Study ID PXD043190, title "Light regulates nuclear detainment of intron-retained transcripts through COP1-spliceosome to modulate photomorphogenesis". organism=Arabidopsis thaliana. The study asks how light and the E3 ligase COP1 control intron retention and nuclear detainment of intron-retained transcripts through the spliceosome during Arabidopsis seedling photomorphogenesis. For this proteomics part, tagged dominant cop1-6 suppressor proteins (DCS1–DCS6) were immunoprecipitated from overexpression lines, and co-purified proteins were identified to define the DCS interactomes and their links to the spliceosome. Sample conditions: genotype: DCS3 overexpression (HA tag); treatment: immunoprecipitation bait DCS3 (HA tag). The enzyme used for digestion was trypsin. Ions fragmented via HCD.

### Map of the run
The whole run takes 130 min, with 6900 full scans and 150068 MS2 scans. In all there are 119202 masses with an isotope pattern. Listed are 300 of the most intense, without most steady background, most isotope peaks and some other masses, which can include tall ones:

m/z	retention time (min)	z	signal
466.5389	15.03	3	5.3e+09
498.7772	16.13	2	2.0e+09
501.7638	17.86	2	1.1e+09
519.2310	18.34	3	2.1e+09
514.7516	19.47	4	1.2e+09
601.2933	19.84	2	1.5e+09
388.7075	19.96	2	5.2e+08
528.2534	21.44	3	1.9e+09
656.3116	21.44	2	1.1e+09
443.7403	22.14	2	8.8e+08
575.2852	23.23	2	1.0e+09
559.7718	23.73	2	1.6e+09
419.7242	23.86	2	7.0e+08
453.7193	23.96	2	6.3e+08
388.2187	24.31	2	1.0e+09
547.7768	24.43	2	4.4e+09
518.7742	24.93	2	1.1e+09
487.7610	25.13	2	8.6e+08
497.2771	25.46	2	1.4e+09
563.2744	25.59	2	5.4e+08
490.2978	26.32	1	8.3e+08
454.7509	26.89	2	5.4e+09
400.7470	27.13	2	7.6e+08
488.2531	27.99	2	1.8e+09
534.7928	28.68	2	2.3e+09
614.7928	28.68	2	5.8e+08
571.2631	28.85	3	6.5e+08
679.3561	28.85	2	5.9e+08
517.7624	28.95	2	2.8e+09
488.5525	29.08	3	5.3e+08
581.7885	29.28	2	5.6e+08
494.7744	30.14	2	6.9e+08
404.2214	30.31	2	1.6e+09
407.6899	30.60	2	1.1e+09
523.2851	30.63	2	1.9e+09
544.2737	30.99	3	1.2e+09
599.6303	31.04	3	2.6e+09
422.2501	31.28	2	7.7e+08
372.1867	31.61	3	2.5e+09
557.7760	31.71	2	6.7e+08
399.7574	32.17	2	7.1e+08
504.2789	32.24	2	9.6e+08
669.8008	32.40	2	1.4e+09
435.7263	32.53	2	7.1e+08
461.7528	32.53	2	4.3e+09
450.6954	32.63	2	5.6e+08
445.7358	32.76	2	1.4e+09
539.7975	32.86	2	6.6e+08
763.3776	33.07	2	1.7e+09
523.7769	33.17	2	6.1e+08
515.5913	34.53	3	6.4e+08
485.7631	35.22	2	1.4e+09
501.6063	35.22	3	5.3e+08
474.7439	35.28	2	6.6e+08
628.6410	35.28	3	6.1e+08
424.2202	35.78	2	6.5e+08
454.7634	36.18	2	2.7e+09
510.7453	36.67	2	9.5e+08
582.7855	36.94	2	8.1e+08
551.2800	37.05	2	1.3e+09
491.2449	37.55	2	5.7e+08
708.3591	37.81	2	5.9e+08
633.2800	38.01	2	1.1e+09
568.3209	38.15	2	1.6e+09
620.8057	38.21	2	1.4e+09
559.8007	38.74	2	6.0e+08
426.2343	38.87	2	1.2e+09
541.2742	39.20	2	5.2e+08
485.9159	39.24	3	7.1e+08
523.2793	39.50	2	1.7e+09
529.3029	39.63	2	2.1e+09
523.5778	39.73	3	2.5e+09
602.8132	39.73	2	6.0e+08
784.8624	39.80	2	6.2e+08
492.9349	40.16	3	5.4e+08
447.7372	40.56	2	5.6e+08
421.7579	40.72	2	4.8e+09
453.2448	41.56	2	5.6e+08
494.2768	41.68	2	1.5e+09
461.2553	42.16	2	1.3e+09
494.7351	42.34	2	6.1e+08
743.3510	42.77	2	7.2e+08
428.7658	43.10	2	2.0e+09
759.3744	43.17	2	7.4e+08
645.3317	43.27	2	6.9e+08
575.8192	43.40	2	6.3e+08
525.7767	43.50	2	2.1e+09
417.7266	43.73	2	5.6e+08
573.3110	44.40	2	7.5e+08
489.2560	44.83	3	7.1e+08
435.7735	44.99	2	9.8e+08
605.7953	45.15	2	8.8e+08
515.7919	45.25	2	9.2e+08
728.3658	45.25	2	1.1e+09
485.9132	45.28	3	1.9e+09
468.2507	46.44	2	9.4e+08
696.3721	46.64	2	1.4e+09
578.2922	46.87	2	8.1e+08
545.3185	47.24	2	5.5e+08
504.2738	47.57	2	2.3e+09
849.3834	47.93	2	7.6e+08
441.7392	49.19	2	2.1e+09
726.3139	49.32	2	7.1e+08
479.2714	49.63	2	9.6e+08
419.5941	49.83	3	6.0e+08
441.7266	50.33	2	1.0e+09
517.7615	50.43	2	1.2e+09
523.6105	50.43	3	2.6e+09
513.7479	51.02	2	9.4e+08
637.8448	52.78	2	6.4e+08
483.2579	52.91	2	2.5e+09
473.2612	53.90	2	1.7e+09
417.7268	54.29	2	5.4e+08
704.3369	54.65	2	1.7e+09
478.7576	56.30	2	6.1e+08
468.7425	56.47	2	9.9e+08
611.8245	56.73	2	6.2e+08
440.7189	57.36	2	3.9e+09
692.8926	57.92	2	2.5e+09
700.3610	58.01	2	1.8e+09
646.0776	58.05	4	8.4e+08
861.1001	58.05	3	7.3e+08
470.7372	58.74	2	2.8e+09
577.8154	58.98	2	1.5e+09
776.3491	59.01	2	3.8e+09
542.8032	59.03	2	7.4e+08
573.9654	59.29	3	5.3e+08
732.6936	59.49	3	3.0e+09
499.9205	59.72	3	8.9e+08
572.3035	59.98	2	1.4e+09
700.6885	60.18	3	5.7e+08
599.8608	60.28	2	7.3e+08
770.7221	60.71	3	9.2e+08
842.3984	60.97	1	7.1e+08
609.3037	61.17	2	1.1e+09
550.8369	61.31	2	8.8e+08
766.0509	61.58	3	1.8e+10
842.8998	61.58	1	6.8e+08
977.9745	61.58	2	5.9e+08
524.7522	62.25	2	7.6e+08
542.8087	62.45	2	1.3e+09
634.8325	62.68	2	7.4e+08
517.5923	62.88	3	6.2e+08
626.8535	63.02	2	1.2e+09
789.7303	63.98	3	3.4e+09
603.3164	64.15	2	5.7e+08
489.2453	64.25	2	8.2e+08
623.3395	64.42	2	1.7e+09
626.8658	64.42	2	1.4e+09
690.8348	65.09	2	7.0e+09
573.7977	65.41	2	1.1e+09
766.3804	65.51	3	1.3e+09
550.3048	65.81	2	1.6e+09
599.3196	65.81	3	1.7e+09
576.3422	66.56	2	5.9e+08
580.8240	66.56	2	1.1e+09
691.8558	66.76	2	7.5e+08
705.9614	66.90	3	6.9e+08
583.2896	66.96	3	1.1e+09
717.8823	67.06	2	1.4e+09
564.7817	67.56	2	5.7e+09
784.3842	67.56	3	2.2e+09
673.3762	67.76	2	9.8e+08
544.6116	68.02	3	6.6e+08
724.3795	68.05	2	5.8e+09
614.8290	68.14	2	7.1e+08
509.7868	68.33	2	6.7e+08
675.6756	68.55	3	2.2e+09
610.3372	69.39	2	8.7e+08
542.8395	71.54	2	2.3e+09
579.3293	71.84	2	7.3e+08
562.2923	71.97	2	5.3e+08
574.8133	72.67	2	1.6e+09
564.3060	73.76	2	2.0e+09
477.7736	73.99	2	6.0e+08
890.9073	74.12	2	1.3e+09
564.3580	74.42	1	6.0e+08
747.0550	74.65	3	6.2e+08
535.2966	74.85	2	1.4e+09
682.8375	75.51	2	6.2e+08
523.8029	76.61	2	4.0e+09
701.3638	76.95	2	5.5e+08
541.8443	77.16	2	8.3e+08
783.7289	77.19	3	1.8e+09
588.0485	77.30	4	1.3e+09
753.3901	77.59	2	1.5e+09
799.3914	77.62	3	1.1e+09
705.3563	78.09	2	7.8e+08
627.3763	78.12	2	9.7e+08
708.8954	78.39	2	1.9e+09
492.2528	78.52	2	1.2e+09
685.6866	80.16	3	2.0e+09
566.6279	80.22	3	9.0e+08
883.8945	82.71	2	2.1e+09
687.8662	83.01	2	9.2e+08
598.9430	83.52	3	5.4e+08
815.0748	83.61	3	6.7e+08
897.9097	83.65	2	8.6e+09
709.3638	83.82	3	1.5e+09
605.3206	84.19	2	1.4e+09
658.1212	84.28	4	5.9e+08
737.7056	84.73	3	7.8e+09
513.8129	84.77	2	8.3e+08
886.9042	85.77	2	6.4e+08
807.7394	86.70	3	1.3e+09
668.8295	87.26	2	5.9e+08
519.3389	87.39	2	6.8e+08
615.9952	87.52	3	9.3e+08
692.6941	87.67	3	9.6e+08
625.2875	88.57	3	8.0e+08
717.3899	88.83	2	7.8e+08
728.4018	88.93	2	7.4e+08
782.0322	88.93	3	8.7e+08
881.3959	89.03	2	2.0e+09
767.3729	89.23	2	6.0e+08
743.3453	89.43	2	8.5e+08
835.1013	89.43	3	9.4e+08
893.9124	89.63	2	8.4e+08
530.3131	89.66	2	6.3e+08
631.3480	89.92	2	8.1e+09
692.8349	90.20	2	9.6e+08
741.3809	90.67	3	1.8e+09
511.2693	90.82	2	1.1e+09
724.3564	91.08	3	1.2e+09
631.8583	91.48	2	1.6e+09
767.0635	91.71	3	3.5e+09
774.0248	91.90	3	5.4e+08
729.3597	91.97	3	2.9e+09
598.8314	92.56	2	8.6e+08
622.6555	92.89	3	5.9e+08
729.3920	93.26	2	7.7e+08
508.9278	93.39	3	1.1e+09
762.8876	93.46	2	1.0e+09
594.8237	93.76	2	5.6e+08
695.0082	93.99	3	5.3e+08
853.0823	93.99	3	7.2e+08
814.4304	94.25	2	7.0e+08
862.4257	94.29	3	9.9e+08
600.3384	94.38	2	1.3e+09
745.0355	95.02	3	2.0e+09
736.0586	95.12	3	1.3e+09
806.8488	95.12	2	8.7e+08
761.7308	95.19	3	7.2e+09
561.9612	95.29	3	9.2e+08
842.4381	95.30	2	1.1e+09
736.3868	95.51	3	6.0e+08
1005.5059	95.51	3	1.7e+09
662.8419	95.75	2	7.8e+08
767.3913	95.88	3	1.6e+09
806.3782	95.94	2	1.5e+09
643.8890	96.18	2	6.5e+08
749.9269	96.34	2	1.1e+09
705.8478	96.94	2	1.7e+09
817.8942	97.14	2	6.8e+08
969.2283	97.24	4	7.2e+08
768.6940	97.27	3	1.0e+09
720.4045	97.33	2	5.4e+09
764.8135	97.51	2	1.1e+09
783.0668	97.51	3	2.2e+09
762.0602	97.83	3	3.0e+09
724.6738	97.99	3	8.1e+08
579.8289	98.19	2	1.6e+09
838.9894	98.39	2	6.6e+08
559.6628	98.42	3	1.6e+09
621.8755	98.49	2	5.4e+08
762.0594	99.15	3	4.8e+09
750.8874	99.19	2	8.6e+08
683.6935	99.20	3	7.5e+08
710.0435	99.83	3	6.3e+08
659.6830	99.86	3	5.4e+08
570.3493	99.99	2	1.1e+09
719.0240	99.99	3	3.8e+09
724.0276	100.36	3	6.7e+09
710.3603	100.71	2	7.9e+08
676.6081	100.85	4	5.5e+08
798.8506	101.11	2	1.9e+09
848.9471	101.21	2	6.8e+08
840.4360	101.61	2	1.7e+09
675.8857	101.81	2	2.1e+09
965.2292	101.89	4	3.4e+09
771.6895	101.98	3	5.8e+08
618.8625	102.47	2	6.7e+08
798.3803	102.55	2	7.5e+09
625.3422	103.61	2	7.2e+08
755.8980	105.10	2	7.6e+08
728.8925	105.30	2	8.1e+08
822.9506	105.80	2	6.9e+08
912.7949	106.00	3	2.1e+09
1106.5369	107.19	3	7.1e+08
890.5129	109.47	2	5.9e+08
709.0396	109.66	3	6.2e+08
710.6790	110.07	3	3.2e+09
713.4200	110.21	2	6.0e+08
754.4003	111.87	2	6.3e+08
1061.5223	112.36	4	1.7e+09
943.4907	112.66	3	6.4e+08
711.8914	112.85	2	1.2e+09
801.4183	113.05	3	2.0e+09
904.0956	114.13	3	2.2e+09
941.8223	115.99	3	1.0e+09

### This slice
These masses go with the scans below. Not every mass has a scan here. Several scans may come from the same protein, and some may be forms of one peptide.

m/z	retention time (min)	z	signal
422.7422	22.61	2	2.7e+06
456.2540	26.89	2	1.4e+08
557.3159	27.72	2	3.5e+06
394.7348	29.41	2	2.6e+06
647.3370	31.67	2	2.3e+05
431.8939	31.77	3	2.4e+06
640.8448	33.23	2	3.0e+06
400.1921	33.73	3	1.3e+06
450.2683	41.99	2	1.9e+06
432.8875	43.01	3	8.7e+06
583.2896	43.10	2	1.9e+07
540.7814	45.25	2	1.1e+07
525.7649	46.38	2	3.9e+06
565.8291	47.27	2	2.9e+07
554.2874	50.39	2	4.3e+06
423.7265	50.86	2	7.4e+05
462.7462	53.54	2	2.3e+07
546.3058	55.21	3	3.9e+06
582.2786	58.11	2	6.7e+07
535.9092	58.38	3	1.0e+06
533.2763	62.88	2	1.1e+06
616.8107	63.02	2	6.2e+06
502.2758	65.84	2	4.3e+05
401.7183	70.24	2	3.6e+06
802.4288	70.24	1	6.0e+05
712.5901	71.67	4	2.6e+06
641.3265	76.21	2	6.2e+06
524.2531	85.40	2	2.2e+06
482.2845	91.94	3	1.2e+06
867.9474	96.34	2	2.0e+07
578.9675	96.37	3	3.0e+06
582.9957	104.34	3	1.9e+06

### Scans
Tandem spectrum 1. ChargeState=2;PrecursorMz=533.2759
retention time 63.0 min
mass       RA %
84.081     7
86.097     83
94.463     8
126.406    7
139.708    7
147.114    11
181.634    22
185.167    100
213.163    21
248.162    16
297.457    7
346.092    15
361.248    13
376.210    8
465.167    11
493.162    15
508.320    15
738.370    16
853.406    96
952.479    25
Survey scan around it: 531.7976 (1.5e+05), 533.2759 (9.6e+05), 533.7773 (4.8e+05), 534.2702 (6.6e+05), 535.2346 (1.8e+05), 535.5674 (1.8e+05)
Leading candidate: LVDDDFLTK [very high]
Labelled peaks: 84.081 = immonium K-NH3, 86.097 = immonium L/I, 147.114 = y1, 185.167 = a2, 213.163 = b2, 248.162 = y2, 346.092 = internal-DDD, 361.248 = y3, 493.162 = internal-DDDF, 508.320 = y4, 738.370 = y6, 853.406 = y7, 952.479 = y8

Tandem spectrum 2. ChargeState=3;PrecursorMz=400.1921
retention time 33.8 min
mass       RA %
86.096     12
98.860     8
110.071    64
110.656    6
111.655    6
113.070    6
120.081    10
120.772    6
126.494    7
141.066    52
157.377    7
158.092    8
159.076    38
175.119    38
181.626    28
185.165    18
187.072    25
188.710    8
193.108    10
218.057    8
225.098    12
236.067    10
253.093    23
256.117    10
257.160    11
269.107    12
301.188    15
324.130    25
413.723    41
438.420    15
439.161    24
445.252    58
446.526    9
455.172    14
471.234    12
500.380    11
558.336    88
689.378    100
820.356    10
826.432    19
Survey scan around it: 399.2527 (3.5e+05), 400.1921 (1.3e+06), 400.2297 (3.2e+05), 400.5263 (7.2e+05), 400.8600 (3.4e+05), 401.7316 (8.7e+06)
Leading candidate: ADADHMLGNVR [very high]
Labelled peaks: 86.096 = immonium L/I, 110.071 = immonium H, 158.092 = y1-NH3, 159.076 = a2, 175.119 = y1, 187.072 = b2, 225.098 = internal-DH-CO, 253.093 = internal-DH, 257.160 = y2-NH3, 269.107 = internal-HM, 324.130 = internal-ADH, 413.723 = y7 2+, 445.252 = y4, 455.172 = internal-ADHM, 471.234 = y8 2+, 558.336 = y5, 689.378 = y6, 826.432 = y7

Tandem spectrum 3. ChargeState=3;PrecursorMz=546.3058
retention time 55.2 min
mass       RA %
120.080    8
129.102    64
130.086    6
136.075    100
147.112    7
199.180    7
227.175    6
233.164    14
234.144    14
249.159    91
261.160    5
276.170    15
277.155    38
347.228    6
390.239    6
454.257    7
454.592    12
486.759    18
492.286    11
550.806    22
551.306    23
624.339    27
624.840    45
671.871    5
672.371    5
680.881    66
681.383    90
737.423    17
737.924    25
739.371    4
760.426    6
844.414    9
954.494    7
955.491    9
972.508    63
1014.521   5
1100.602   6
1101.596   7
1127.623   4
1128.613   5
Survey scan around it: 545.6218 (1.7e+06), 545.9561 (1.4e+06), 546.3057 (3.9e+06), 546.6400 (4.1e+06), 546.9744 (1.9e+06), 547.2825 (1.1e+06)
Leading candidate: YLLFKPDRQELSK [very high]
Labelled peaks: 120.080 = immonium F, 129.102 = y1-H2O, 130.086 = y1-NH3, 136.075 = immonium Y, 147.112 = y1, 199.180 = internal-LL-CO, 227.175 = internal-LL, 233.164 = internal-LF-CO, 234.144 = y2, 249.159 = a2, 261.160 = internal-LF, 276.170 = internal-FK, 277.155 = b2, 347.228 = y3, 390.239 = b3, 454.257 = y11 3+, 486.759 = y8 2+, 550.806 = y9 2+, 551.306 = y9 2+ isotope, 624.339 = y10 2+, 671.871 = y11-H2O 2+, 672.371 = y11-NH3 2+, 680.881 = y11 2+, 681.383 = y11 2+ isotope, 737.423 = y12 2+, 737.924 = y12 2+ isotope, 739.371 = internal-PDRQEL, 760.426 = y6, 954.494 = y8-H2O, 955.491 = y8-NH3, 972.508 = y8, 1100.602 = y9

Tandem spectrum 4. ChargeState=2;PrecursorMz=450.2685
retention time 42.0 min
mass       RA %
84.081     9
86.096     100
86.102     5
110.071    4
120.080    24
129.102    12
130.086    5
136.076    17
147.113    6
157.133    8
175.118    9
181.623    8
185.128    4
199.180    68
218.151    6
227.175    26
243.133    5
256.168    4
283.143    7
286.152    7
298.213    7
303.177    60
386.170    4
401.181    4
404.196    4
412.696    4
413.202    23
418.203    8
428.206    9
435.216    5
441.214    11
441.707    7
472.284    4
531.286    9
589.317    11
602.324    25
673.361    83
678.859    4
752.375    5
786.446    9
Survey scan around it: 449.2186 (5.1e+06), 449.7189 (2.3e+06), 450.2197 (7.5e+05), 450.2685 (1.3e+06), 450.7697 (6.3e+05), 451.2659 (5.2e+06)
Leading candidate: LLAAIDQR [very high]
Labelled peaks: 86.096 = immonium L/I, 157.133 = internal-LA-CO, 175.118 = y1, 185.128 = internal-LA, 199.180 = a2, 227.175 = b2, 286.152 = y2-NH3, 298.213 = b3, 303.177 = y2, 401.181 = y3-NH3, 418.203 = y3, 531.286 = y4, 602.324 = y5, 673.361 = y6, 786.446 = y7

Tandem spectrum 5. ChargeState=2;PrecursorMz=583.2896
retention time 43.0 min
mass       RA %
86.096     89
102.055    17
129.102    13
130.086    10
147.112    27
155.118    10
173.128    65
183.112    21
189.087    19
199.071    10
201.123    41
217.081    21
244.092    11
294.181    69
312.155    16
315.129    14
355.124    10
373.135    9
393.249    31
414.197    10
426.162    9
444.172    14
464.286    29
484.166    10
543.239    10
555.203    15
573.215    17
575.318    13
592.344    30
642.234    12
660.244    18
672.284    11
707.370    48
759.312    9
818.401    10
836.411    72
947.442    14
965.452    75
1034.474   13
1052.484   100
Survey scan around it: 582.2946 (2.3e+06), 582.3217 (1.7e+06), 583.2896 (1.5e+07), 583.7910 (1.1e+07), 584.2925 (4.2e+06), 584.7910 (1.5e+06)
Leading candidate: LSEEDQAVFK [very high]
Labelled peaks: 86.096 = immonium L/I, 102.055 = immonium E, 129.102 = y1-H2O, 130.086 = y1-NH3, 147.112 = y1, 173.128 = a2, 183.112 = b2-H2O, 189.087 = internal-SE-CO, 199.071 = internal-SE-H2O, 201.123 = b2, 217.081 = internal-SE, 244.092 = internal-DQ, 294.181 = y2, 312.155 = b3-H2O, 315.129 = internal-DQA, 355.124 = internal-EDQ-H2O, 373.135 = internal-EDQ, 393.249 = y3, 414.197 = internal-DQAV, 444.172 = internal-EDQA, 464.286 = y4, 575.318 = y5-NH3, 592.344 = y5, 707.370 = y6, 818.401 = y7-H2O, 836.411 = y7, 947.442 = y8-H2O, 965.452 = y8, 1034.474 = y9-H2O, 1052.484 = y9

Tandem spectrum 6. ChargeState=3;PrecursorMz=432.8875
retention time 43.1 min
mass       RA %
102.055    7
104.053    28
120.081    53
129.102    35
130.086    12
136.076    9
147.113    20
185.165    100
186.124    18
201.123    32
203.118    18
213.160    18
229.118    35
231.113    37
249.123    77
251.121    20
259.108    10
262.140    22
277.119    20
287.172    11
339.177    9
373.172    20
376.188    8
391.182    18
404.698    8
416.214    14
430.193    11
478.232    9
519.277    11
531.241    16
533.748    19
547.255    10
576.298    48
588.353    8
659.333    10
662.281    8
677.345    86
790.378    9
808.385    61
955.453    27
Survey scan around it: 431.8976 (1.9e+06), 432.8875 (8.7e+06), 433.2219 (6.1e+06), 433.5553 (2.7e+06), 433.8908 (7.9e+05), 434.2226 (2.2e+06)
Leading candidate: LVEFMTGKEDK [very high]
Labelled peaks: 102.055 = immonium E, 104.053 = immonium M, 120.081 = immonium F, 129.102 = y1-H2O, 130.086 = y1-NH3, 147.113 = y1, 185.165 = a2, 186.124 = internal-GK, 201.123 = internal-VE-CO, 213.160 = b2, 229.118 = internal-VE, 249.123 = internal-EF-CO, 259.108 = internal-EF-H2O, 262.140 = y2, 277.119 = internal-EF, 287.172 = internal-TGK, 339.177 = y6 2+, 373.172 = y3-H2O, 376.188 = internal-VEF, 391.182 = y3, 404.698 = y7 2+, 416.214 = internal-TGKE, 430.193 = internal-GKED, 478.232 = y8 2+, 519.277 = y4, 533.748 = y9-H2O 2+, 576.298 = y5, 659.333 = y6-H2O, 677.345 = y6, 790.378 = y7-H2O, 808.385 = y7, 955.453 = y8

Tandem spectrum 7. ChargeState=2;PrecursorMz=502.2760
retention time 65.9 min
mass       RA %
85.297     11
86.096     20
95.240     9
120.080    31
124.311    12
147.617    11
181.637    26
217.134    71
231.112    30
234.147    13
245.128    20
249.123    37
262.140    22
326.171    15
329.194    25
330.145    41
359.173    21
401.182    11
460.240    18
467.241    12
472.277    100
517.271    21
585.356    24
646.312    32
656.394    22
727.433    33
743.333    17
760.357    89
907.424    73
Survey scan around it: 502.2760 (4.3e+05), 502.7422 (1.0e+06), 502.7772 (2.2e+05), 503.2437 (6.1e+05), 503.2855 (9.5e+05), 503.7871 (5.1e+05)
Leading candidate: EFAAIPLDK [very high]
Labelled peaks: 86.096 = immonium L/I, 120.080 = immonium F, 249.123 = a2, 262.140 = y2, 326.171 = internal-PLD, 330.145 = b3-H2O, 401.182 = b4-H2O, 472.277 = y4, 585.356 = y5, 656.394 = y6, 727.433 = y7

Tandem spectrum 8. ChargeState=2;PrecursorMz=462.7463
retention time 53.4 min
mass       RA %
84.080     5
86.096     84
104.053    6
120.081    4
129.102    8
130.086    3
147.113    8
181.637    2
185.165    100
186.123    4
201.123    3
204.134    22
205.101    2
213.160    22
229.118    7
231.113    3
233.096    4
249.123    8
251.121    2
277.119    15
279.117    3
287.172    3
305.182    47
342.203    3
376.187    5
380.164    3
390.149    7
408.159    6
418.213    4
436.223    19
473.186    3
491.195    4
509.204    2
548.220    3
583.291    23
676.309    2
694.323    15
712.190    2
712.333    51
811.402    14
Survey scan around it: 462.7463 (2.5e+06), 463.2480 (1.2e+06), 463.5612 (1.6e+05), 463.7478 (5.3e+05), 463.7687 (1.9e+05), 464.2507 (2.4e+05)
Compared with scan 6, this peptide measures about 372.16 Da lighter. Shared peaks include scan 6's b2 and y1. Moved by the same mass: that scan's y5 to 204.134 (y2 here), y6 to 305.182 (y3 here), y7 to 436.223 (y4 here), y8 to 583.291 (y5 here).
Leading candidate: LVEFMTGK [very high]
Labelled peaks: 84.080 = immonium K-NH3, 86.096 = immonium L/I, 104.053 = immonium M, 120.081 = immonium F, 129.102 = y1-H2O, 130.086 = y1-NH3, 147.113 = y1, 185.165 = a2, 186.123 = y2-H2O, 201.123 = internal-VE-CO, 204.134 = y2, 205.101 = internal-MT-CO, 213.160 = b2, 229.118 = internal-VE, 233.096 = internal-MT, 249.123 = internal-EF-CO, 251.121 = internal-FM-CO, 277.119 = internal-EF, 279.117 = internal-FM, 287.172 = y3-H2O, 305.182 = y3, 342.203 = b3, 376.187 = internal-VEF, 380.164 = internal-FMT, 390.149 = internal-EFM-H2O, 408.159 = internal-EFM, 418.213 = y4-H2O, 436.223 = y4, 509.204 = internal-EFMT, 583.291 = y5, 694.323 = y6-H2O, 712.333 = y6, 811.402 = y7

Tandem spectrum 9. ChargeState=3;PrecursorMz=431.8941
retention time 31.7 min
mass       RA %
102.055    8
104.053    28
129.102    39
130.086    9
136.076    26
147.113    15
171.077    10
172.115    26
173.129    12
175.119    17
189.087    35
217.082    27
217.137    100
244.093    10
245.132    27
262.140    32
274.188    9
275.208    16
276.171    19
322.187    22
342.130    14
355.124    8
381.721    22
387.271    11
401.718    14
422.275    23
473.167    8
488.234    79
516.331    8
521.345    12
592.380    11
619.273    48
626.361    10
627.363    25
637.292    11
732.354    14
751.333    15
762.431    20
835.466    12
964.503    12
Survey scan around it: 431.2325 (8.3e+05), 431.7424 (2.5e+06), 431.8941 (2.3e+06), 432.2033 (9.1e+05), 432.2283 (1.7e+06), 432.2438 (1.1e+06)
Compared with scan 5, this peptide measures about 128.10 Da heavier. Recurring here: that scan's y1. Moved by the same mass: scan 5's y2 to 422.275 (y3 here), y3 to 521.345 (y4 here), y4 to 592.380 (y5 here), y6 to 835.466 (y7 here), y7 to 964.503 (y8 here).
Leading candidate: LSEEDQAVFKK [high]
Labelled peaks: 102.055 = immonium E, 129.102 = y1-H2O, 130.086 = y1-NH3, 147.113 = y1, 173.129 = a2, 275.208 = y2, 422.275 = y3, 521.345 = y4, 592.380 = y5, 835.466 = y7, 964.503 = y8

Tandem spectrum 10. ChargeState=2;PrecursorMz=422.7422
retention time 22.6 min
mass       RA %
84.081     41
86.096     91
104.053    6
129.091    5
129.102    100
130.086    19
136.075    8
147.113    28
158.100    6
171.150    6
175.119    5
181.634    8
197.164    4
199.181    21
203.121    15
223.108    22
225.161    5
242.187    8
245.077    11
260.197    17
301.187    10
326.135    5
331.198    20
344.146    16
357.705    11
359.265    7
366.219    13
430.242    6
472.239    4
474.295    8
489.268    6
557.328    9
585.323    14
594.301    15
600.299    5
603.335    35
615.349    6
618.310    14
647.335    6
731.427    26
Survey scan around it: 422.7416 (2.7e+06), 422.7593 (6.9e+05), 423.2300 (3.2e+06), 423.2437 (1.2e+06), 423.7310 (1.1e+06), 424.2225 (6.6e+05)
Leading candidate: no reliable match

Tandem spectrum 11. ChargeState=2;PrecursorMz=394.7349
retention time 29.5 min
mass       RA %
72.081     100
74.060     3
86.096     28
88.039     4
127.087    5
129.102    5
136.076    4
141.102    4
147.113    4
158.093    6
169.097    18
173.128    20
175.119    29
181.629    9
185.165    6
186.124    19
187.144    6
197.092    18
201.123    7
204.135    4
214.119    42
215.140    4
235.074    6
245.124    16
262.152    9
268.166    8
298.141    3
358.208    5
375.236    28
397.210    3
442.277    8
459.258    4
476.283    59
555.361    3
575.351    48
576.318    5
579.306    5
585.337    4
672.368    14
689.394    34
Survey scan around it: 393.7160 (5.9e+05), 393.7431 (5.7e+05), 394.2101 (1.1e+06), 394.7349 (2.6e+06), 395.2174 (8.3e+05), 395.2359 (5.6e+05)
Leading candidate: VNVTLSR [very high]
Labelled peaks: 72.081 = immonium V, 74.060 = immonium T, 86.096 = immonium L/I, 158.093 = y1-NH3, 173.128 = internal-VT-CO, 175.119 = y1, 186.124 = a2, 187.144 = internal-TL-CO, 197.092 = b2-NH3, 201.123 = internal-VT, 214.119 = b2, 215.140 = internal-TL, 245.124 = y2-NH3, 262.152 = y2, 358.208 = y3-NH3, 375.236 = y3, 397.210 = b4-NH3, 459.258 = y4-NH3, 476.283 = y4, 575.351 = y5, 672.368 = y6-NH3, 689.394 = y6

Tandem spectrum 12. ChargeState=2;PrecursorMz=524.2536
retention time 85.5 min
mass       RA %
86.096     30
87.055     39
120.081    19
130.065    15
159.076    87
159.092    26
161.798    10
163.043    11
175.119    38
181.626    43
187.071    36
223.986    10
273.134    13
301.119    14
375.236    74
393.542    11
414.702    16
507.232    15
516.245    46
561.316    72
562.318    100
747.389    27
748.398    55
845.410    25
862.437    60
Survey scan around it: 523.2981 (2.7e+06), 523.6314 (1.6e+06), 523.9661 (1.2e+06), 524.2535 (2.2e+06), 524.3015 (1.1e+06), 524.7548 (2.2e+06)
Leading candidate: unassigned

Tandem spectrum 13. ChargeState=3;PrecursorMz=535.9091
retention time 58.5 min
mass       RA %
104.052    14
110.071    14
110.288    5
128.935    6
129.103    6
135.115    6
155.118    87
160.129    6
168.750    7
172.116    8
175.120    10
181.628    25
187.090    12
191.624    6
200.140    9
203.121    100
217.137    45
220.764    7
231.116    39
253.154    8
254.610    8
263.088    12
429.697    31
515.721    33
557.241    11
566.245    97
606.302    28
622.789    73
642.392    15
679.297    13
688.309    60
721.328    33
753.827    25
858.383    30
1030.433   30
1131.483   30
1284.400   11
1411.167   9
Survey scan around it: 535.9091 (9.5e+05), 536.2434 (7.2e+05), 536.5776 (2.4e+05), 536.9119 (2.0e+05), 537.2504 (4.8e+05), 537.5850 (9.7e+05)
Leading candidate: VMMLTGDHDSSAWR [very high]
Labelled peaks: 104.052 = immonium M, 110.071 = immonium H, 175.120 = y1, 203.121 = a2, 231.116 = b2, 263.088 = internal-MM, 429.697 = y7 2+, 515.721 = y9 2+, 557.241 = y10-H2O 2+, 566.245 = y10 2+, 606.302 = y5, 622.789 = y11 2+, 679.297 = y12-H2O 2+, 688.309 = y12 2+, 721.328 = y6, 753.827 = y13 2+, 858.383 = y7, 1030.433 = y9, 1131.483 = y10

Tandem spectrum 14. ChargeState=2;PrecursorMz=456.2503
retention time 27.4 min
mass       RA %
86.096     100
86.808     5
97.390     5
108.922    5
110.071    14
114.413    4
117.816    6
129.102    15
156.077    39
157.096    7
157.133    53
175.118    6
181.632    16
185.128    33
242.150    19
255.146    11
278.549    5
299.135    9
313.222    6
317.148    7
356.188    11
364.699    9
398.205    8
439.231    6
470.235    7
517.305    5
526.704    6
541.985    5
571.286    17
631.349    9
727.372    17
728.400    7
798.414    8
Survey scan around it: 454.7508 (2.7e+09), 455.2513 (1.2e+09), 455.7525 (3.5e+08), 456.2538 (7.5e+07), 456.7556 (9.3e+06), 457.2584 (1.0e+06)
Leading candidate: IAKENLHS [moderate]
Labelled peaks: 86.096 = immonium L/I, 110.071 = immonium H, 157.133 = a2, 185.128 = b2, 313.222 = b3, 356.188 = y3, 470.235 = y4, 727.372 = y6, 798.414 = y7

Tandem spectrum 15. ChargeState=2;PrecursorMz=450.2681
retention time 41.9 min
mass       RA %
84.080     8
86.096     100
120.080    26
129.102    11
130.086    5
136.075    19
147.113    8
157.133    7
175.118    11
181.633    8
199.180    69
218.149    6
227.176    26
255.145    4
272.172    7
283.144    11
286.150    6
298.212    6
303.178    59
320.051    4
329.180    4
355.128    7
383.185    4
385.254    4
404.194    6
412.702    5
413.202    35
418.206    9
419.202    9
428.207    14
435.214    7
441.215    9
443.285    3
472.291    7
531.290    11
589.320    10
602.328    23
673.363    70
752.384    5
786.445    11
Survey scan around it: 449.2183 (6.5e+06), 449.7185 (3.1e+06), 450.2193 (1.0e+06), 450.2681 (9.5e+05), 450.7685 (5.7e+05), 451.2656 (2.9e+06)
The same precursor as scan 4 and at about the same time. The peaks in common include scan 4's b3, y1, y2, y3, y4, y5, y6 and y7.
Leading candidate: LLAAIDQR [very high]
Labelled peaks: 86.096 = immonium L/I, 175.118 = y1, 199.180 = a2, 227.176 = b2, 286.150 = y2-NH3, 298.212 = b3, 303.178 = y2, 418.206 = y3, 531.290 = y4, 602.328 = y5, 673.363 = y6, 786.445 = y7

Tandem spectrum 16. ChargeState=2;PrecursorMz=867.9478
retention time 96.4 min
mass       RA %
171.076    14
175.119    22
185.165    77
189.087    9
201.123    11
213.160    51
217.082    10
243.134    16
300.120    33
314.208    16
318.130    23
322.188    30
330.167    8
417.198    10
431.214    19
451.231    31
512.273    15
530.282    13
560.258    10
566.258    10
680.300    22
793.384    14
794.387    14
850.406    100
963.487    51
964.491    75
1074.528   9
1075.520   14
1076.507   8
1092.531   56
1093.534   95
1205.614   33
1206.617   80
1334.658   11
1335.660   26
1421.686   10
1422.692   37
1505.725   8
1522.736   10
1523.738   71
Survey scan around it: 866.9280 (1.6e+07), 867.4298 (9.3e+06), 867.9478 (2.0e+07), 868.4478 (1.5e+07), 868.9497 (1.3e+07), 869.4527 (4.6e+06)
Leading candidate: IVTSEIELGLNDEFR [very high]
Labelled peaks: 171.076 = internal-TS-H2O, 175.119 = y1, 185.165 = a2, 189.087 = internal-TS, 201.123 = internal-VT, 213.160 = b2, 217.082 = internal-SE, 243.134 = internal-EI, 300.120 = internal-TSE-H2O, 314.208 = b3, 318.130 = internal-TSE, 322.188 = y2, 330.167 = internal-SEI, 417.198 = internal-VTSE, 431.214 = internal-TSEI, 451.231 = y3, 512.273 = b5-H2O, 530.282 = b5, 566.258 = y4, 680.300 = y5, 793.384 = y6, 794.387 = y6 isotope, 850.406 = y7, 963.487 = y8, 1074.528 = y9-H2O, 1092.531 = y9, 1205.614 = y10, 1334.658 = y11, 1421.686 = y12, 1505.725 = y13-NH3, 1522.736 = y13

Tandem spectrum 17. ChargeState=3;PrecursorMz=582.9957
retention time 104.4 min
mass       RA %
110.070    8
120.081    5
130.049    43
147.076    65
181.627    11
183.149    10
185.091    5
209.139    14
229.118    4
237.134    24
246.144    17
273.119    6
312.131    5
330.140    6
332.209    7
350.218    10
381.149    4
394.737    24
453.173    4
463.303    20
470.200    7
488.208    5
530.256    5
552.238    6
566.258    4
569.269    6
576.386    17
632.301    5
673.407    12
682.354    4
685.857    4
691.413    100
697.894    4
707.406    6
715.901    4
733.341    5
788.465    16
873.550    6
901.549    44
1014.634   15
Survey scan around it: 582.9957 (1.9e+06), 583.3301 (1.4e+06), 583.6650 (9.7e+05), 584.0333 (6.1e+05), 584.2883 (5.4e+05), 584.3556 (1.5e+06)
Leading candidate: HVLLLDPILGTGNSAVQ [very high]
Labelled peaks: 110.070 = immonium H, 130.049 = y1-NH3, 147.076 = y1, 209.139 = a2, 229.118 = y2-NH3, 237.134 = b2, 246.144 = y2, 273.119 = internal-TGN, 330.140 = internal-GTGN, 332.209 = b3-H2O, 350.218 = b3, 394.737 = b7 2+, 463.303 = b4, 576.386 = b5, 673.407 = b6-H2O, 691.413 = b6, 715.901 = b14 2+, 733.341 = y8, 788.465 = b7, 873.550 = a8, 901.549 = b8, 1014.634 = b9

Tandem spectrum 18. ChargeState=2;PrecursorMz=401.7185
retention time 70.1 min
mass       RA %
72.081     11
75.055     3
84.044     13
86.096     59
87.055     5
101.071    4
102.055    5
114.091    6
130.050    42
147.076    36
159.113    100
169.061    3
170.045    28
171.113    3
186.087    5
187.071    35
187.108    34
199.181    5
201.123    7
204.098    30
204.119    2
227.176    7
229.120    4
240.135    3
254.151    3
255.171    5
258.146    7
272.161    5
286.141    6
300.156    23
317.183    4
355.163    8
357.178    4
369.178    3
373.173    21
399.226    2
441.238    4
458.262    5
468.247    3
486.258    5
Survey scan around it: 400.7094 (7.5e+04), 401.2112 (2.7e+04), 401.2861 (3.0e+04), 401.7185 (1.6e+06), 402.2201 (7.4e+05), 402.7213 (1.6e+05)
Leading candidate: SVADILGQ [very high]
Labelled peaks: 72.081 = immonium V, 84.044 = immonium Q-NH3, 86.096 = immonium L/I, 101.071 = immonium Q, 130.050 = y1-NH3, 147.076 = y1, 159.113 = a2, 171.113 = internal-VA, 186.087 = y2-H2O, 187.071 = y2-NH3, 187.108 = b2, 199.181 = internal-IL-CO, 201.123 = internal-DI-CO, 204.098 = y2, 227.176 = internal-IL, 229.120 = internal-DI, 240.135 = b3-H2O, 258.146 = b3, 286.141 = internal-VAD, 300.156 = y3-NH3, 317.183 = y3, 355.163 = b4-H2O, 373.173 = b4, 399.226 = internal-VADI, 458.262 = a5, 468.247 = b5-H2O, 486.258 = b5

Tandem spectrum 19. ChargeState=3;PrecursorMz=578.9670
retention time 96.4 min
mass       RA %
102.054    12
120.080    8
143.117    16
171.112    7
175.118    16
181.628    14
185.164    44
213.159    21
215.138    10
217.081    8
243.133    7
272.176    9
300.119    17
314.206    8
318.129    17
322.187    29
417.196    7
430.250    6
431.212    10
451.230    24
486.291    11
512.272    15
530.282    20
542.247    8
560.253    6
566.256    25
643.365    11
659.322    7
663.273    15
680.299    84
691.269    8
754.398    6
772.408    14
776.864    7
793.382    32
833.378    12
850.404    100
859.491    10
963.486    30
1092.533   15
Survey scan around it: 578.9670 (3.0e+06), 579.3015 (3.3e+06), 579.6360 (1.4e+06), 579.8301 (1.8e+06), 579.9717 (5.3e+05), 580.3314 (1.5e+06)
Same neutral mass as scan 16, in a different charge state and at about the same time. Recurring here: that scan's y2, y3, y4, y5, y6, y7, y8 and y9.
Leading candidate: IVTSEIELGLNDEFR [very high]
Labelled peaks: 102.054 = immonium E, 120.080 = immonium F, 143.117 = internal-LG-CO, 171.112 = internal-LG, 175.118 = y1, 185.164 = a2, 213.159 = b2, 215.138 = internal-EI-CO, 217.081 = internal-SE, 243.133 = internal-EI, 300.119 = internal-TSE-H2O, 314.206 = b3, 318.129 = internal-TSE, 322.187 = y2, 417.196 = y7-NH3 2+, 431.212 = internal-TSEI, 451.230 = y3, 512.272 = b5-H2O, 530.282 = b5, 566.256 = y4, 643.365 = b6, 659.322 = y11-NH3 2+, 663.273 = y5-NH3, 680.299 = y5, 754.398 = b7-H2O, 772.408 = b7, 793.382 = y6, 833.378 = y7-NH3, 850.404 = y7, 963.486 = y8, 1092.533 = y9

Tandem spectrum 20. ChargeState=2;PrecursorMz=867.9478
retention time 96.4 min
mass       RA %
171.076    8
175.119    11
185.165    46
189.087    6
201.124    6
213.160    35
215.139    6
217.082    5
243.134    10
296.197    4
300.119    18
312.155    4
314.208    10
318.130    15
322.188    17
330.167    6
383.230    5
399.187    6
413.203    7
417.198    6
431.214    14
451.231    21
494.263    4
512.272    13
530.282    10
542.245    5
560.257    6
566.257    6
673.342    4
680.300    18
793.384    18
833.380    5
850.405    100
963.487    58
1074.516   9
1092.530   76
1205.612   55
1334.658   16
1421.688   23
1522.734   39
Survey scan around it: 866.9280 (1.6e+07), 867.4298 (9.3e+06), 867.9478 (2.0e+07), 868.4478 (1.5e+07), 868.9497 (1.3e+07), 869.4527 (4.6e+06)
Same precursor as scan 16 and at about the same time. Shared peaks include that scan's y6, y7, y8, y9, y10, y11, y12 and y13.
Leading candidate: IVTSEIELGLNDEFR [very high]
Labelled peaks: 171.076 = internal-TS-H2O, 175.119 = y1, 185.165 = a2, 189.087 = internal-TS, 201.124 = internal-VT, 213.160 = b2, 215.139 = internal-EI-CO, 217.082 = internal-SE, 243.134 = internal-EI, 296.197 = b3-H2O, 300.119 = internal-TSE-H2O, 312.155 = internal-SEI-H2O, 314.208 = b3, 318.130 = internal-TSE, 322.188 = y2, 330.167 = internal-SEI, 383.230 = b4-H2O, 417.198 = internal-VTSE, 431.214 = internal-TSEI, 451.231 = y3, 512.272 = b5-H2O, 530.282 = b5, 566.257 = y4, 680.300 = y5, 793.384 = y6, 833.380 = y7-NH3, 850.405 = y7, 963.487 = y8, 1074.516 = y9-H2O, 1092.530 = y9, 1205.612 = y10, 1334.658 = y11, 1421.688 = y12, 1522.734 = y13

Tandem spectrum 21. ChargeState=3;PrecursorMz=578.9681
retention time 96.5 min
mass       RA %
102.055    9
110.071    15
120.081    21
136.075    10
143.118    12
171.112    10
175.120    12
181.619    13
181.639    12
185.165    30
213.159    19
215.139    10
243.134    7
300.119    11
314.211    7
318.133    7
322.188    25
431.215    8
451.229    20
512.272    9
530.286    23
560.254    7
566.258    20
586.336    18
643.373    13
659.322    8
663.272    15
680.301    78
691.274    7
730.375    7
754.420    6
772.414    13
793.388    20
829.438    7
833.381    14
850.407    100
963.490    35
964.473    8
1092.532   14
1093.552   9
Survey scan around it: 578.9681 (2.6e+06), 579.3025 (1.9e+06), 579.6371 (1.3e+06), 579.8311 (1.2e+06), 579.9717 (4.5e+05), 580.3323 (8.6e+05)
Same neutral mass as scan 16, in a different charge state and at about the same time. The peaks in common include that scan's y2, y3, y4, y5, y6, y7, y8 and y9.
Leading candidate: IVTSEIELGLNDEFR [very high]
Labelled peaks: 102.055 = immonium E, 120.081 = immonium F, 143.118 = internal-LG-CO, 171.112 = internal-LG, 175.120 = y1, 185.165 = a2, 213.159 = b2, 215.139 = internal-EI-CO, 243.134 = internal-EI, 300.119 = internal-TSE-H2O, 314.211 = b3, 318.133 = internal-TSE, 322.188 = y2, 431.215 = internal-TSEI, 451.229 = y3, 512.272 = b5-H2O, 530.286 = b5, 566.258 = y4, 643.373 = b6, 659.322 = y11-NH3 2+, 663.272 = y5-NH3, 680.301 = y5, 772.414 = b7, 793.388 = y6, 833.381 = y7-NH3, 850.407 = y7, 963.490 = y8, 1092.532 = y9

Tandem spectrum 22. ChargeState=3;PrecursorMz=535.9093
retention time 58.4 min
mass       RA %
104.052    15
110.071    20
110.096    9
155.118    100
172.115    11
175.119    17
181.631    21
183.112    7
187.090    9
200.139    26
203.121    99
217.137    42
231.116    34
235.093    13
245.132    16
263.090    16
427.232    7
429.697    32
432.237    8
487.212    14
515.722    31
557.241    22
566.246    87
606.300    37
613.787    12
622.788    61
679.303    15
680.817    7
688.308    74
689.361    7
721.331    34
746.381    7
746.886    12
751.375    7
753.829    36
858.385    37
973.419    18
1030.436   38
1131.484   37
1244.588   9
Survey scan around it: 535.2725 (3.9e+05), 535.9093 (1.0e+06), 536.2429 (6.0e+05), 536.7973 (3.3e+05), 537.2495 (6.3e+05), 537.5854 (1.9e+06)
Same precursor as scan 13 and at about the same time. Shared peaks include that scan's y7 2+, y9, y9 2+, y10, y10 2+, y11 2+, y12 2+ and y13 2+.
Leading candidate: VMMLTGDHDSSAWR [very high]
Labelled peaks: 104.052 = immonium M, 110.071 = immonium H, 175.119 = y1, 203.121 = a2, 217.137 = internal-ML-CO, 231.116 = b2, 235.093 = internal-MM-CO, 245.132 = internal-ML, 263.090 = internal-MM, 429.697 = y7 2+, 432.237 = y3, 487.212 = y8 2+, 515.722 = y9 2+, 557.241 = y10-H2O 2+, 566.246 = y10 2+, 606.300 = y5, 613.787 = y11-H2O 2+, 622.788 = y11 2+, 679.303 = y12-H2O 2+, 688.308 = y12 2+, 721.331 = y6, 753.829 = y13 2+, 858.385 = y7, 973.419 = y8, 1030.436 = y9, 1131.484 = y10

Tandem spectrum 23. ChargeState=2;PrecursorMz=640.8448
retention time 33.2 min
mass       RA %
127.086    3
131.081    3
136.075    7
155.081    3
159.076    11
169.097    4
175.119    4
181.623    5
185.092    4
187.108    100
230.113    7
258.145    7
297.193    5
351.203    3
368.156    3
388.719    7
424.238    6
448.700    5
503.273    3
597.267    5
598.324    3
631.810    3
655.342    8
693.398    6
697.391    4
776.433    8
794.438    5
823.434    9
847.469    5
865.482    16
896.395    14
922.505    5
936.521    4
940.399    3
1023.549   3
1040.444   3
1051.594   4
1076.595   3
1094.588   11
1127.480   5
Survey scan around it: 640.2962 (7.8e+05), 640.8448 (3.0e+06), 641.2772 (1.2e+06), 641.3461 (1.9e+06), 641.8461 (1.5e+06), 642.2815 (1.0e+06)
Leading candidate: SAAPAKEPAVTAPA [very high]
Labelled peaks: 131.081 = a2, 159.076 = b2, 169.097 = y2-H2O, 187.108 = y2, 230.113 = b3, 258.145 = y3, 297.193 = internal-PAK, 503.273 = b11-H2O 2+, 655.342 = b7, 823.434 = b9, 865.482 = y9-H2O, 922.505 = b10, 936.521 = y10-H2O, 1023.549 = b11, 1051.594 = y11, 1094.588 = b12

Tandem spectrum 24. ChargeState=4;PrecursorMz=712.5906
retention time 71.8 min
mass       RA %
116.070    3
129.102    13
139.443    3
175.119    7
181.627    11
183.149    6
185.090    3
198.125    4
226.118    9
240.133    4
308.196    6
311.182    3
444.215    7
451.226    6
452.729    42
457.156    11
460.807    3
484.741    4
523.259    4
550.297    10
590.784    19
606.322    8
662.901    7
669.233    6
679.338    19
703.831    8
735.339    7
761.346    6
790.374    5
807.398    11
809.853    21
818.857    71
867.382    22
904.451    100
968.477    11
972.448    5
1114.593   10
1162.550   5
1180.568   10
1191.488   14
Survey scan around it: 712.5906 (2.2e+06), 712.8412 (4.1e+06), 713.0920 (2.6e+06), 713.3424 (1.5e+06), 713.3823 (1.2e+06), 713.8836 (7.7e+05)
Leading candidate: TSEKPGRPDPDPEDDPPIPQEVFER [very high]
Labelled peaks: 175.119 = y1, 226.118 = y3 2+, 308.196 = internal-PPI, 311.182 = internal-PGR, 444.215 = y7-NH3 2+, 451.226 = y3, 452.729 = y7 2+, 457.156 = internal-DPED, 484.741 = b9 2+, 523.259 = internal-PGRPD, 550.297 = y4, 590.784 = b11 2+, 606.322 = y10 2+, 669.233 = internal-PDPEDD, 679.338 = y5, 703.831 = b13 2+, 761.346 = b14 2+, 790.374 = y6-NH3, 807.398 = y6, 809.853 = b15-H2O 2+, 818.857 = b15 2+, 867.382 = b16 2+, 904.451 = y7, 968.477 = b9, 972.448 = b18 2+, 1114.593 = y9, 1162.550 = b11-H2O, 1180.568 = b11

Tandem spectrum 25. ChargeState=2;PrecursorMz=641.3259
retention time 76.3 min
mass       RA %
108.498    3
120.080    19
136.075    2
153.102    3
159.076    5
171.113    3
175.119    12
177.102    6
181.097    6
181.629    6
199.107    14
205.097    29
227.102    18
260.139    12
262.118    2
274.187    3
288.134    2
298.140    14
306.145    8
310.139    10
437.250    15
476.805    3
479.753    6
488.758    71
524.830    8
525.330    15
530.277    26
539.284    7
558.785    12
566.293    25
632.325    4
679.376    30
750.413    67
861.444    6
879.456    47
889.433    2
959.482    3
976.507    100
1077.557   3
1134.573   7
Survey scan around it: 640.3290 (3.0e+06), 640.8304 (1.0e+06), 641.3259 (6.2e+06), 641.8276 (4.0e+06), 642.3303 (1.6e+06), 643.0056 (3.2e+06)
Leading candidate: FGTPEALEYVR [very high]
Labelled peaks: 120.080 = immonium F, 136.075 = immonium Y, 159.076 = internal-GT, 171.113 = internal-TP-CO, 175.119 = y1, 177.102 = a2, 181.097 = internal-TP-H2O, 199.107 = internal-TP, 205.097 = b2, 227.102 = internal-PE, 274.187 = y2, 288.134 = b3-H2O, 298.140 = internal-PEA, 306.145 = b3, 437.250 = y3, 479.753 = y8-H2O 2+, 488.758 = y8 2+, 530.277 = y9-H2O 2+, 539.284 = y9 2+, 558.785 = y10-H2O 2+, 566.293 = y4, 632.325 = parent-H2O 2+, 679.376 = y5, 750.413 = y6, 861.444 = y7-H2O, 879.456 = y7, 959.482 = y8-NH3, 976.507 = y8, 1077.557 = y9, 1134.573 = y10

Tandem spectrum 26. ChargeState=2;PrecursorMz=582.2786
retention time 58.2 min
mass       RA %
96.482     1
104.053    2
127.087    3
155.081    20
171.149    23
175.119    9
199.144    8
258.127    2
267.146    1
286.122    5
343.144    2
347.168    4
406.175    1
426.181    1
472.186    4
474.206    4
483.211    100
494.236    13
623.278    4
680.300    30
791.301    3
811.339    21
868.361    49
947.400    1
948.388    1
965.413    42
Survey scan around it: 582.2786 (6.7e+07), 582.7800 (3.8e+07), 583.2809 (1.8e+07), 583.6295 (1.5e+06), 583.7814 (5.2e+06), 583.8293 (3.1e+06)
Leading candidate: VVPGMGEFGDR [very high]
Labelled peaks: 104.053 = immonium M, 127.087 = internal-PG-CO, 155.081 = internal-PG, 171.149 = a2, 175.119 = y1, 199.144 = b2, 286.122 = internal-PGM, 343.144 = internal-PGMG, 347.168 = y3, 406.175 = y7 2+, 472.186 = internal-PGMGE, 474.206 = y9-H2O 2+, 483.211 = y9 2+, 494.236 = y4, 623.278 = y5, 680.300 = y6, 811.339 = y7, 868.361 = y8, 947.400 = y9-H2O, 948.388 = y9-NH3, 965.413 = y9

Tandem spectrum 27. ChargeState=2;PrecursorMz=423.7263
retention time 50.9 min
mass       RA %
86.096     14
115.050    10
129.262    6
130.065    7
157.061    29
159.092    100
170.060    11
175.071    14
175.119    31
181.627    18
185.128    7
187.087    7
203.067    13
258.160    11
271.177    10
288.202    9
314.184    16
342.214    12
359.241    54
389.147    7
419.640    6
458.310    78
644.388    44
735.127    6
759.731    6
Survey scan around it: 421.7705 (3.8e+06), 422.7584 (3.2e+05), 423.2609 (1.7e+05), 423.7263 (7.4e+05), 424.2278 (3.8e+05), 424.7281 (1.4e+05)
Leading candidate: SDWVAIR [very high]
Labelled peaks: 86.096 = immonium L/I, 159.092 = immonium W, 175.071 = a2, 175.119 = y1, 185.128 = internal-AI, 203.067 = b2, 271.177 = y2-NH3, 288.202 = y2, 314.184 = y5-NH3 2+, 342.214 = y3-NH3, 359.241 = y3, 389.147 = b3, 458.310 = y4, 644.388 = y5

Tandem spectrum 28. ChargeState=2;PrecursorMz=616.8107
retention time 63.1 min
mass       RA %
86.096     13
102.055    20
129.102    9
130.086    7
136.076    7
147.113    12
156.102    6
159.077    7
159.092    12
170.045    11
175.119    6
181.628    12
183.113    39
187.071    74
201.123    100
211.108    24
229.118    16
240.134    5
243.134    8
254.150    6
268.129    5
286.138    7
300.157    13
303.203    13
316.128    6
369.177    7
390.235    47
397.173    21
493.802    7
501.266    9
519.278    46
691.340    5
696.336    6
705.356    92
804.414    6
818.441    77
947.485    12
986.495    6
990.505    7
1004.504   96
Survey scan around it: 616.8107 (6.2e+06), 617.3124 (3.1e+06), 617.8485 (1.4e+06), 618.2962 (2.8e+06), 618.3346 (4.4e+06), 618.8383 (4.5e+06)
Leading candidate: EVGELWESGVK [very high]
Labelled peaks: 86.096 = immonium L/I, 102.055 = a1, 129.102 = y1-H2O, 130.086 = y1-NH3, 147.113 = y1, 159.077 = internal-GE-CO, 159.092 = immonium W, 187.071 = internal-GE, 201.123 = a2, 211.108 = b2-H2O, 229.118 = b2, 243.134 = internal-EL, 268.129 = b3-H2O, 286.138 = b3, 300.157 = internal-GEL, 303.203 = y3, 316.128 = internal-WE, 390.235 = y4, 397.173 = b4-H2O, 501.266 = y5-H2O, 519.278 = y5, 696.336 = b6-H2O, 705.356 = y6, 818.441 = y7, 947.485 = y8, 986.495 = y9-H2O, 1004.504 = y9

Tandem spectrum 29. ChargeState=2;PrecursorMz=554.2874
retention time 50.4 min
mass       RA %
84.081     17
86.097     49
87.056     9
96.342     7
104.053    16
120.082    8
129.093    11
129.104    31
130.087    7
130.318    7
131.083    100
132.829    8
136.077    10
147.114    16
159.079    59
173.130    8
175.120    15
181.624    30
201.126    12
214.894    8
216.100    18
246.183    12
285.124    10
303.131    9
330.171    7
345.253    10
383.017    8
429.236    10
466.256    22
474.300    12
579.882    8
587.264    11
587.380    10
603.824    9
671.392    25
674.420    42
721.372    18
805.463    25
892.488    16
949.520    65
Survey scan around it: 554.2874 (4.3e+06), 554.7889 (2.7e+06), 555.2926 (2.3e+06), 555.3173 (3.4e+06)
Leading candidate: SAGSMSLEVVK [very high]
Labelled peaks: 84.081 = immonium K-NH3, 86.097 = immonium L/I, 104.053 = immonium M, 129.104 = y1-H2O, 130.087 = y1-NH3, 131.083 = a2, 147.114 = y1, 159.079 = b2, 173.130 = internal-SL-CO, 201.126 = internal-SL, 216.100 = b3, 246.183 = y2, 285.124 = b4-H2O, 303.131 = b4, 330.171 = internal-SLE, 345.253 = y3, 429.236 = internal-SLEV, 466.256 = y9-H2O 2+, 474.300 = y4, 587.380 = y5, 674.420 = y6, 805.463 = y7, 892.488 = y8, 949.520 = y9

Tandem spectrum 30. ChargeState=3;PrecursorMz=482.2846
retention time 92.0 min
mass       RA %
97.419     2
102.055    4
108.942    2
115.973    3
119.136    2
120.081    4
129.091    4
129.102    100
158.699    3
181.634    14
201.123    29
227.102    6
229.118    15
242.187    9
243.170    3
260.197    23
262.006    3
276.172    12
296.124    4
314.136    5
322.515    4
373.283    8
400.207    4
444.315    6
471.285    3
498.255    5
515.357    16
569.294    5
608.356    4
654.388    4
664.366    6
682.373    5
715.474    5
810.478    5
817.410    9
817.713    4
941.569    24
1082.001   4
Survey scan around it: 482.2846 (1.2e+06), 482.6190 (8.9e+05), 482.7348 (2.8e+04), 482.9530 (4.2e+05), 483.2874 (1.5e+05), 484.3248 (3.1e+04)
Leading candidate: VEFKPESIAALKL [very high]
Labelled peaks: 102.055 = immonium E, 120.081 = immonium F, 201.123 = a2, 227.102 = internal-PE, 229.118 = b2, 242.187 = y2-H2O, 243.170 = y2-NH3, 260.197 = y2, 276.172 = internal-FK, 296.124 = internal-PES-H2O, 314.136 = internal-PES, 373.283 = y3, 400.207 = b7-H2O 2+, 444.315 = y4, 471.285 = y9 2+, 498.255 = internal-PESIA, 515.357 = y5, 569.294 = internal-PESIAA, 715.474 = y7, 817.410 = b7, 941.569 = y9

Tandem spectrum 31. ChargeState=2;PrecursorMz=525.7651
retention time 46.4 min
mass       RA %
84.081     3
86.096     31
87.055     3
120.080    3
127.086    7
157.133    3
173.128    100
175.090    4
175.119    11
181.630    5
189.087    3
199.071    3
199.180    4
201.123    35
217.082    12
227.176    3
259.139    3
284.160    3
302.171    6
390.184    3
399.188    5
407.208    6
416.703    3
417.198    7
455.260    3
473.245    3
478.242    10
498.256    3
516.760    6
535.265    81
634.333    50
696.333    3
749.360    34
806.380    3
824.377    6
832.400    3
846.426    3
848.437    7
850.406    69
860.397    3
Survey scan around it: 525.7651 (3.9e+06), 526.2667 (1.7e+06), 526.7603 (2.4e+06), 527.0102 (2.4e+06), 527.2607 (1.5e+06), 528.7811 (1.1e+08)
Leading candidate: SLTDVGAMTR [very high]
Labelled peaks: 86.096 = immonium L/I, 173.128 = a2, 175.119 = y1, 189.087 = internal-TD-CO, 199.071 = internal-TD-H2O, 201.123 = b2, 217.082 = internal-TD, 259.139 = y2-NH3, 284.160 = b3-H2O, 302.171 = b3, 390.184 = y3-NH3, 399.188 = b4-H2O, 407.208 = y3, 416.703 = y8-H2O 2+, 417.198 = b4, 473.245 = y9-H2O 2+, 478.242 = y4, 498.256 = b5-H2O, 516.760 = parent-H2O 2+, 535.265 = y5, 634.333 = y6, 749.360 = y7, 832.400 = y8-H2O, 850.406 = y8

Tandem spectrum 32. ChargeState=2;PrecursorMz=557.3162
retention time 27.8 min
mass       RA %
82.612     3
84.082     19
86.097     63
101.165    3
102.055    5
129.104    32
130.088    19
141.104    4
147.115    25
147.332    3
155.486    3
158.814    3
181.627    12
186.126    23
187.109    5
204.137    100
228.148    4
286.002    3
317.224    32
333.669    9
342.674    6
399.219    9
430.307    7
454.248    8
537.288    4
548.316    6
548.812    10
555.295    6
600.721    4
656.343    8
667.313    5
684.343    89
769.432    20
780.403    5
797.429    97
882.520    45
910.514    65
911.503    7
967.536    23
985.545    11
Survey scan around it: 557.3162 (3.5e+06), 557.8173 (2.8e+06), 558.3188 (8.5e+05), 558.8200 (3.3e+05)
Leading candidate: RAPETELIGK [very high]
Labelled peaks: 84.082 = immonium K-NH3, 86.097 = immonium L/I, 102.055 = immonium E, 129.104 = y1-H2O, 130.088 = y1-NH3, 147.115 = y1, 186.126 = y2-H2O, 187.109 = y2-NH3, 204.137 = y2, 228.148 = b2, 317.224 = y3, 333.669 = b6-H2O 2+, 342.674 = b6 2+, 399.219 = b7 2+, 430.307 = y4, 454.248 = b4, 537.288 = b5-H2O, 548.316 = parent-H2O 2+, 548.812 = parent-NH3 2+, 555.295 = b5, 656.343 = a6, 667.313 = b6-NH3, 684.343 = b6, 769.432 = a7, 780.403 = b7-NH3, 797.429 = b7, 882.520 = a8, 910.514 = b8, 967.536 = b9

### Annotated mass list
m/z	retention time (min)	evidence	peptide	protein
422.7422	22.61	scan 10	no label	-
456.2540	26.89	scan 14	IAKENLHS (uncertain)	tRNA (guanine(26)-N(2))-dimethyltransferase (A0A7G2EY93), if the peptide is right
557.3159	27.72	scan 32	RAPETELIGK	At4g36390
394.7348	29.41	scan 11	VNVTLSR	COG4
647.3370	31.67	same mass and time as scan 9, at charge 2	LSEEDQAVFKK	TCTP1
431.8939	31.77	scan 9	LSEEDQAVFKK	TCTP1
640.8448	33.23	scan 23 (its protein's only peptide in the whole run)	SAAPAKEPAVTAPA	FLZ6 (rests on one peptide)
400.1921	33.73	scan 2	ADADHMLGNVR	COG4
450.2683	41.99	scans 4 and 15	LLAAIDQR	COG4
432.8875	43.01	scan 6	LVEFMTGKEDK	RPL18B
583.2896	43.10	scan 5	LSEEDQAVFK	TCTP1
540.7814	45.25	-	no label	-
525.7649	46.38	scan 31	SLTDVGAMTR	COG4
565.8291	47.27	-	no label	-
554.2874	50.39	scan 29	SAGSMSLEVVK	RH7
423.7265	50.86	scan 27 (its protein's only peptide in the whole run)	SDWVAIR	CTEXP (rests on one peptide)
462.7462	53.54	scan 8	LVEFMTGK	RPL18B (or a close relative)
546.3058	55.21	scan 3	YLLFKPDRQELSK	CURT1C
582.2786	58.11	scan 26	VVPGMGEFGDR	UKL3
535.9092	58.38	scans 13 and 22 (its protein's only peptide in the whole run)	VMMLTGDHDSSAWR	HMA1 (rests on one peptide)
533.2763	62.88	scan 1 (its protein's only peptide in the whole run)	LVDDDFLTK	T7N22.8 (rests on one peptide)
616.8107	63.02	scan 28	EVGELWESGVK	At4g36390
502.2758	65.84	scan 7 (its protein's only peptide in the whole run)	EFAAIPLDK	MSH2 (rests on one peptide)
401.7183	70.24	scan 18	SVADILGQ	CURT1C
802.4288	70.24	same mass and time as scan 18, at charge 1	SVADILGQ	CURT1C
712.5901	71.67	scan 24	TSEKPGRPDPDPEDDPPIPQEVFER	At5g52780
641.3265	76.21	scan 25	FGTPEALEYVR	COG4
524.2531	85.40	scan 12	no label	-
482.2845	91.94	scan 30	VEFKPESIAALKL	COG4
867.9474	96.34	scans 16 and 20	IVTSEIELGLNDEFR	UKL3
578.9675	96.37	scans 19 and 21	IVTSEIELGLNDEFR	UKL3
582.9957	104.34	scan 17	HVLLLDPILGTGNSAVQ	UKL3

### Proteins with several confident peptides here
- Scans 2, 4, 11, 15, 25, 30 and 31: 6 peptides of Conserved oligomeric Golgi complex subunit 4 (COG4, Q8L838). These scans cover residues 21-41, 86-96, 119-125, 191-198 and 726-738 of its 738 residues.
- Scans 3 and 18: 2 peptides of Protein CURVATURE THYLAKOID 1C, chloroplastic (CURT1C, Q9M812). These scans cover residues 132-144 and 149-156 of its 156 residues.
- Scans 5 and 9: 2 peptides of Translationally-controlled tumor protein 1 (TCTP1, P31265). These scans cover residues 102-112 of its 168 residues.
- Scans 6 and 8: 2 peptides of Large ribosomal subunit protein eL18y (RPL18B, P42791). These scans cover residues 67-77 of its 187 residues. 1 of the peptides could also come from a close relative.
- Scans 16, 17, 19, 20, 21 and 26: 3 peptides of Uridine kinase-like protein 3 (UKL3, Q8VYB2). These scans cover residues 379-395 and 434-459 of its 466 residues.
- Scans 28 and 32: 2 peptides of CDK5RAP1-like protein (At4g36390, Q8H0V1). These scans cover residues 323-333 and 555-564 of its 640 residues.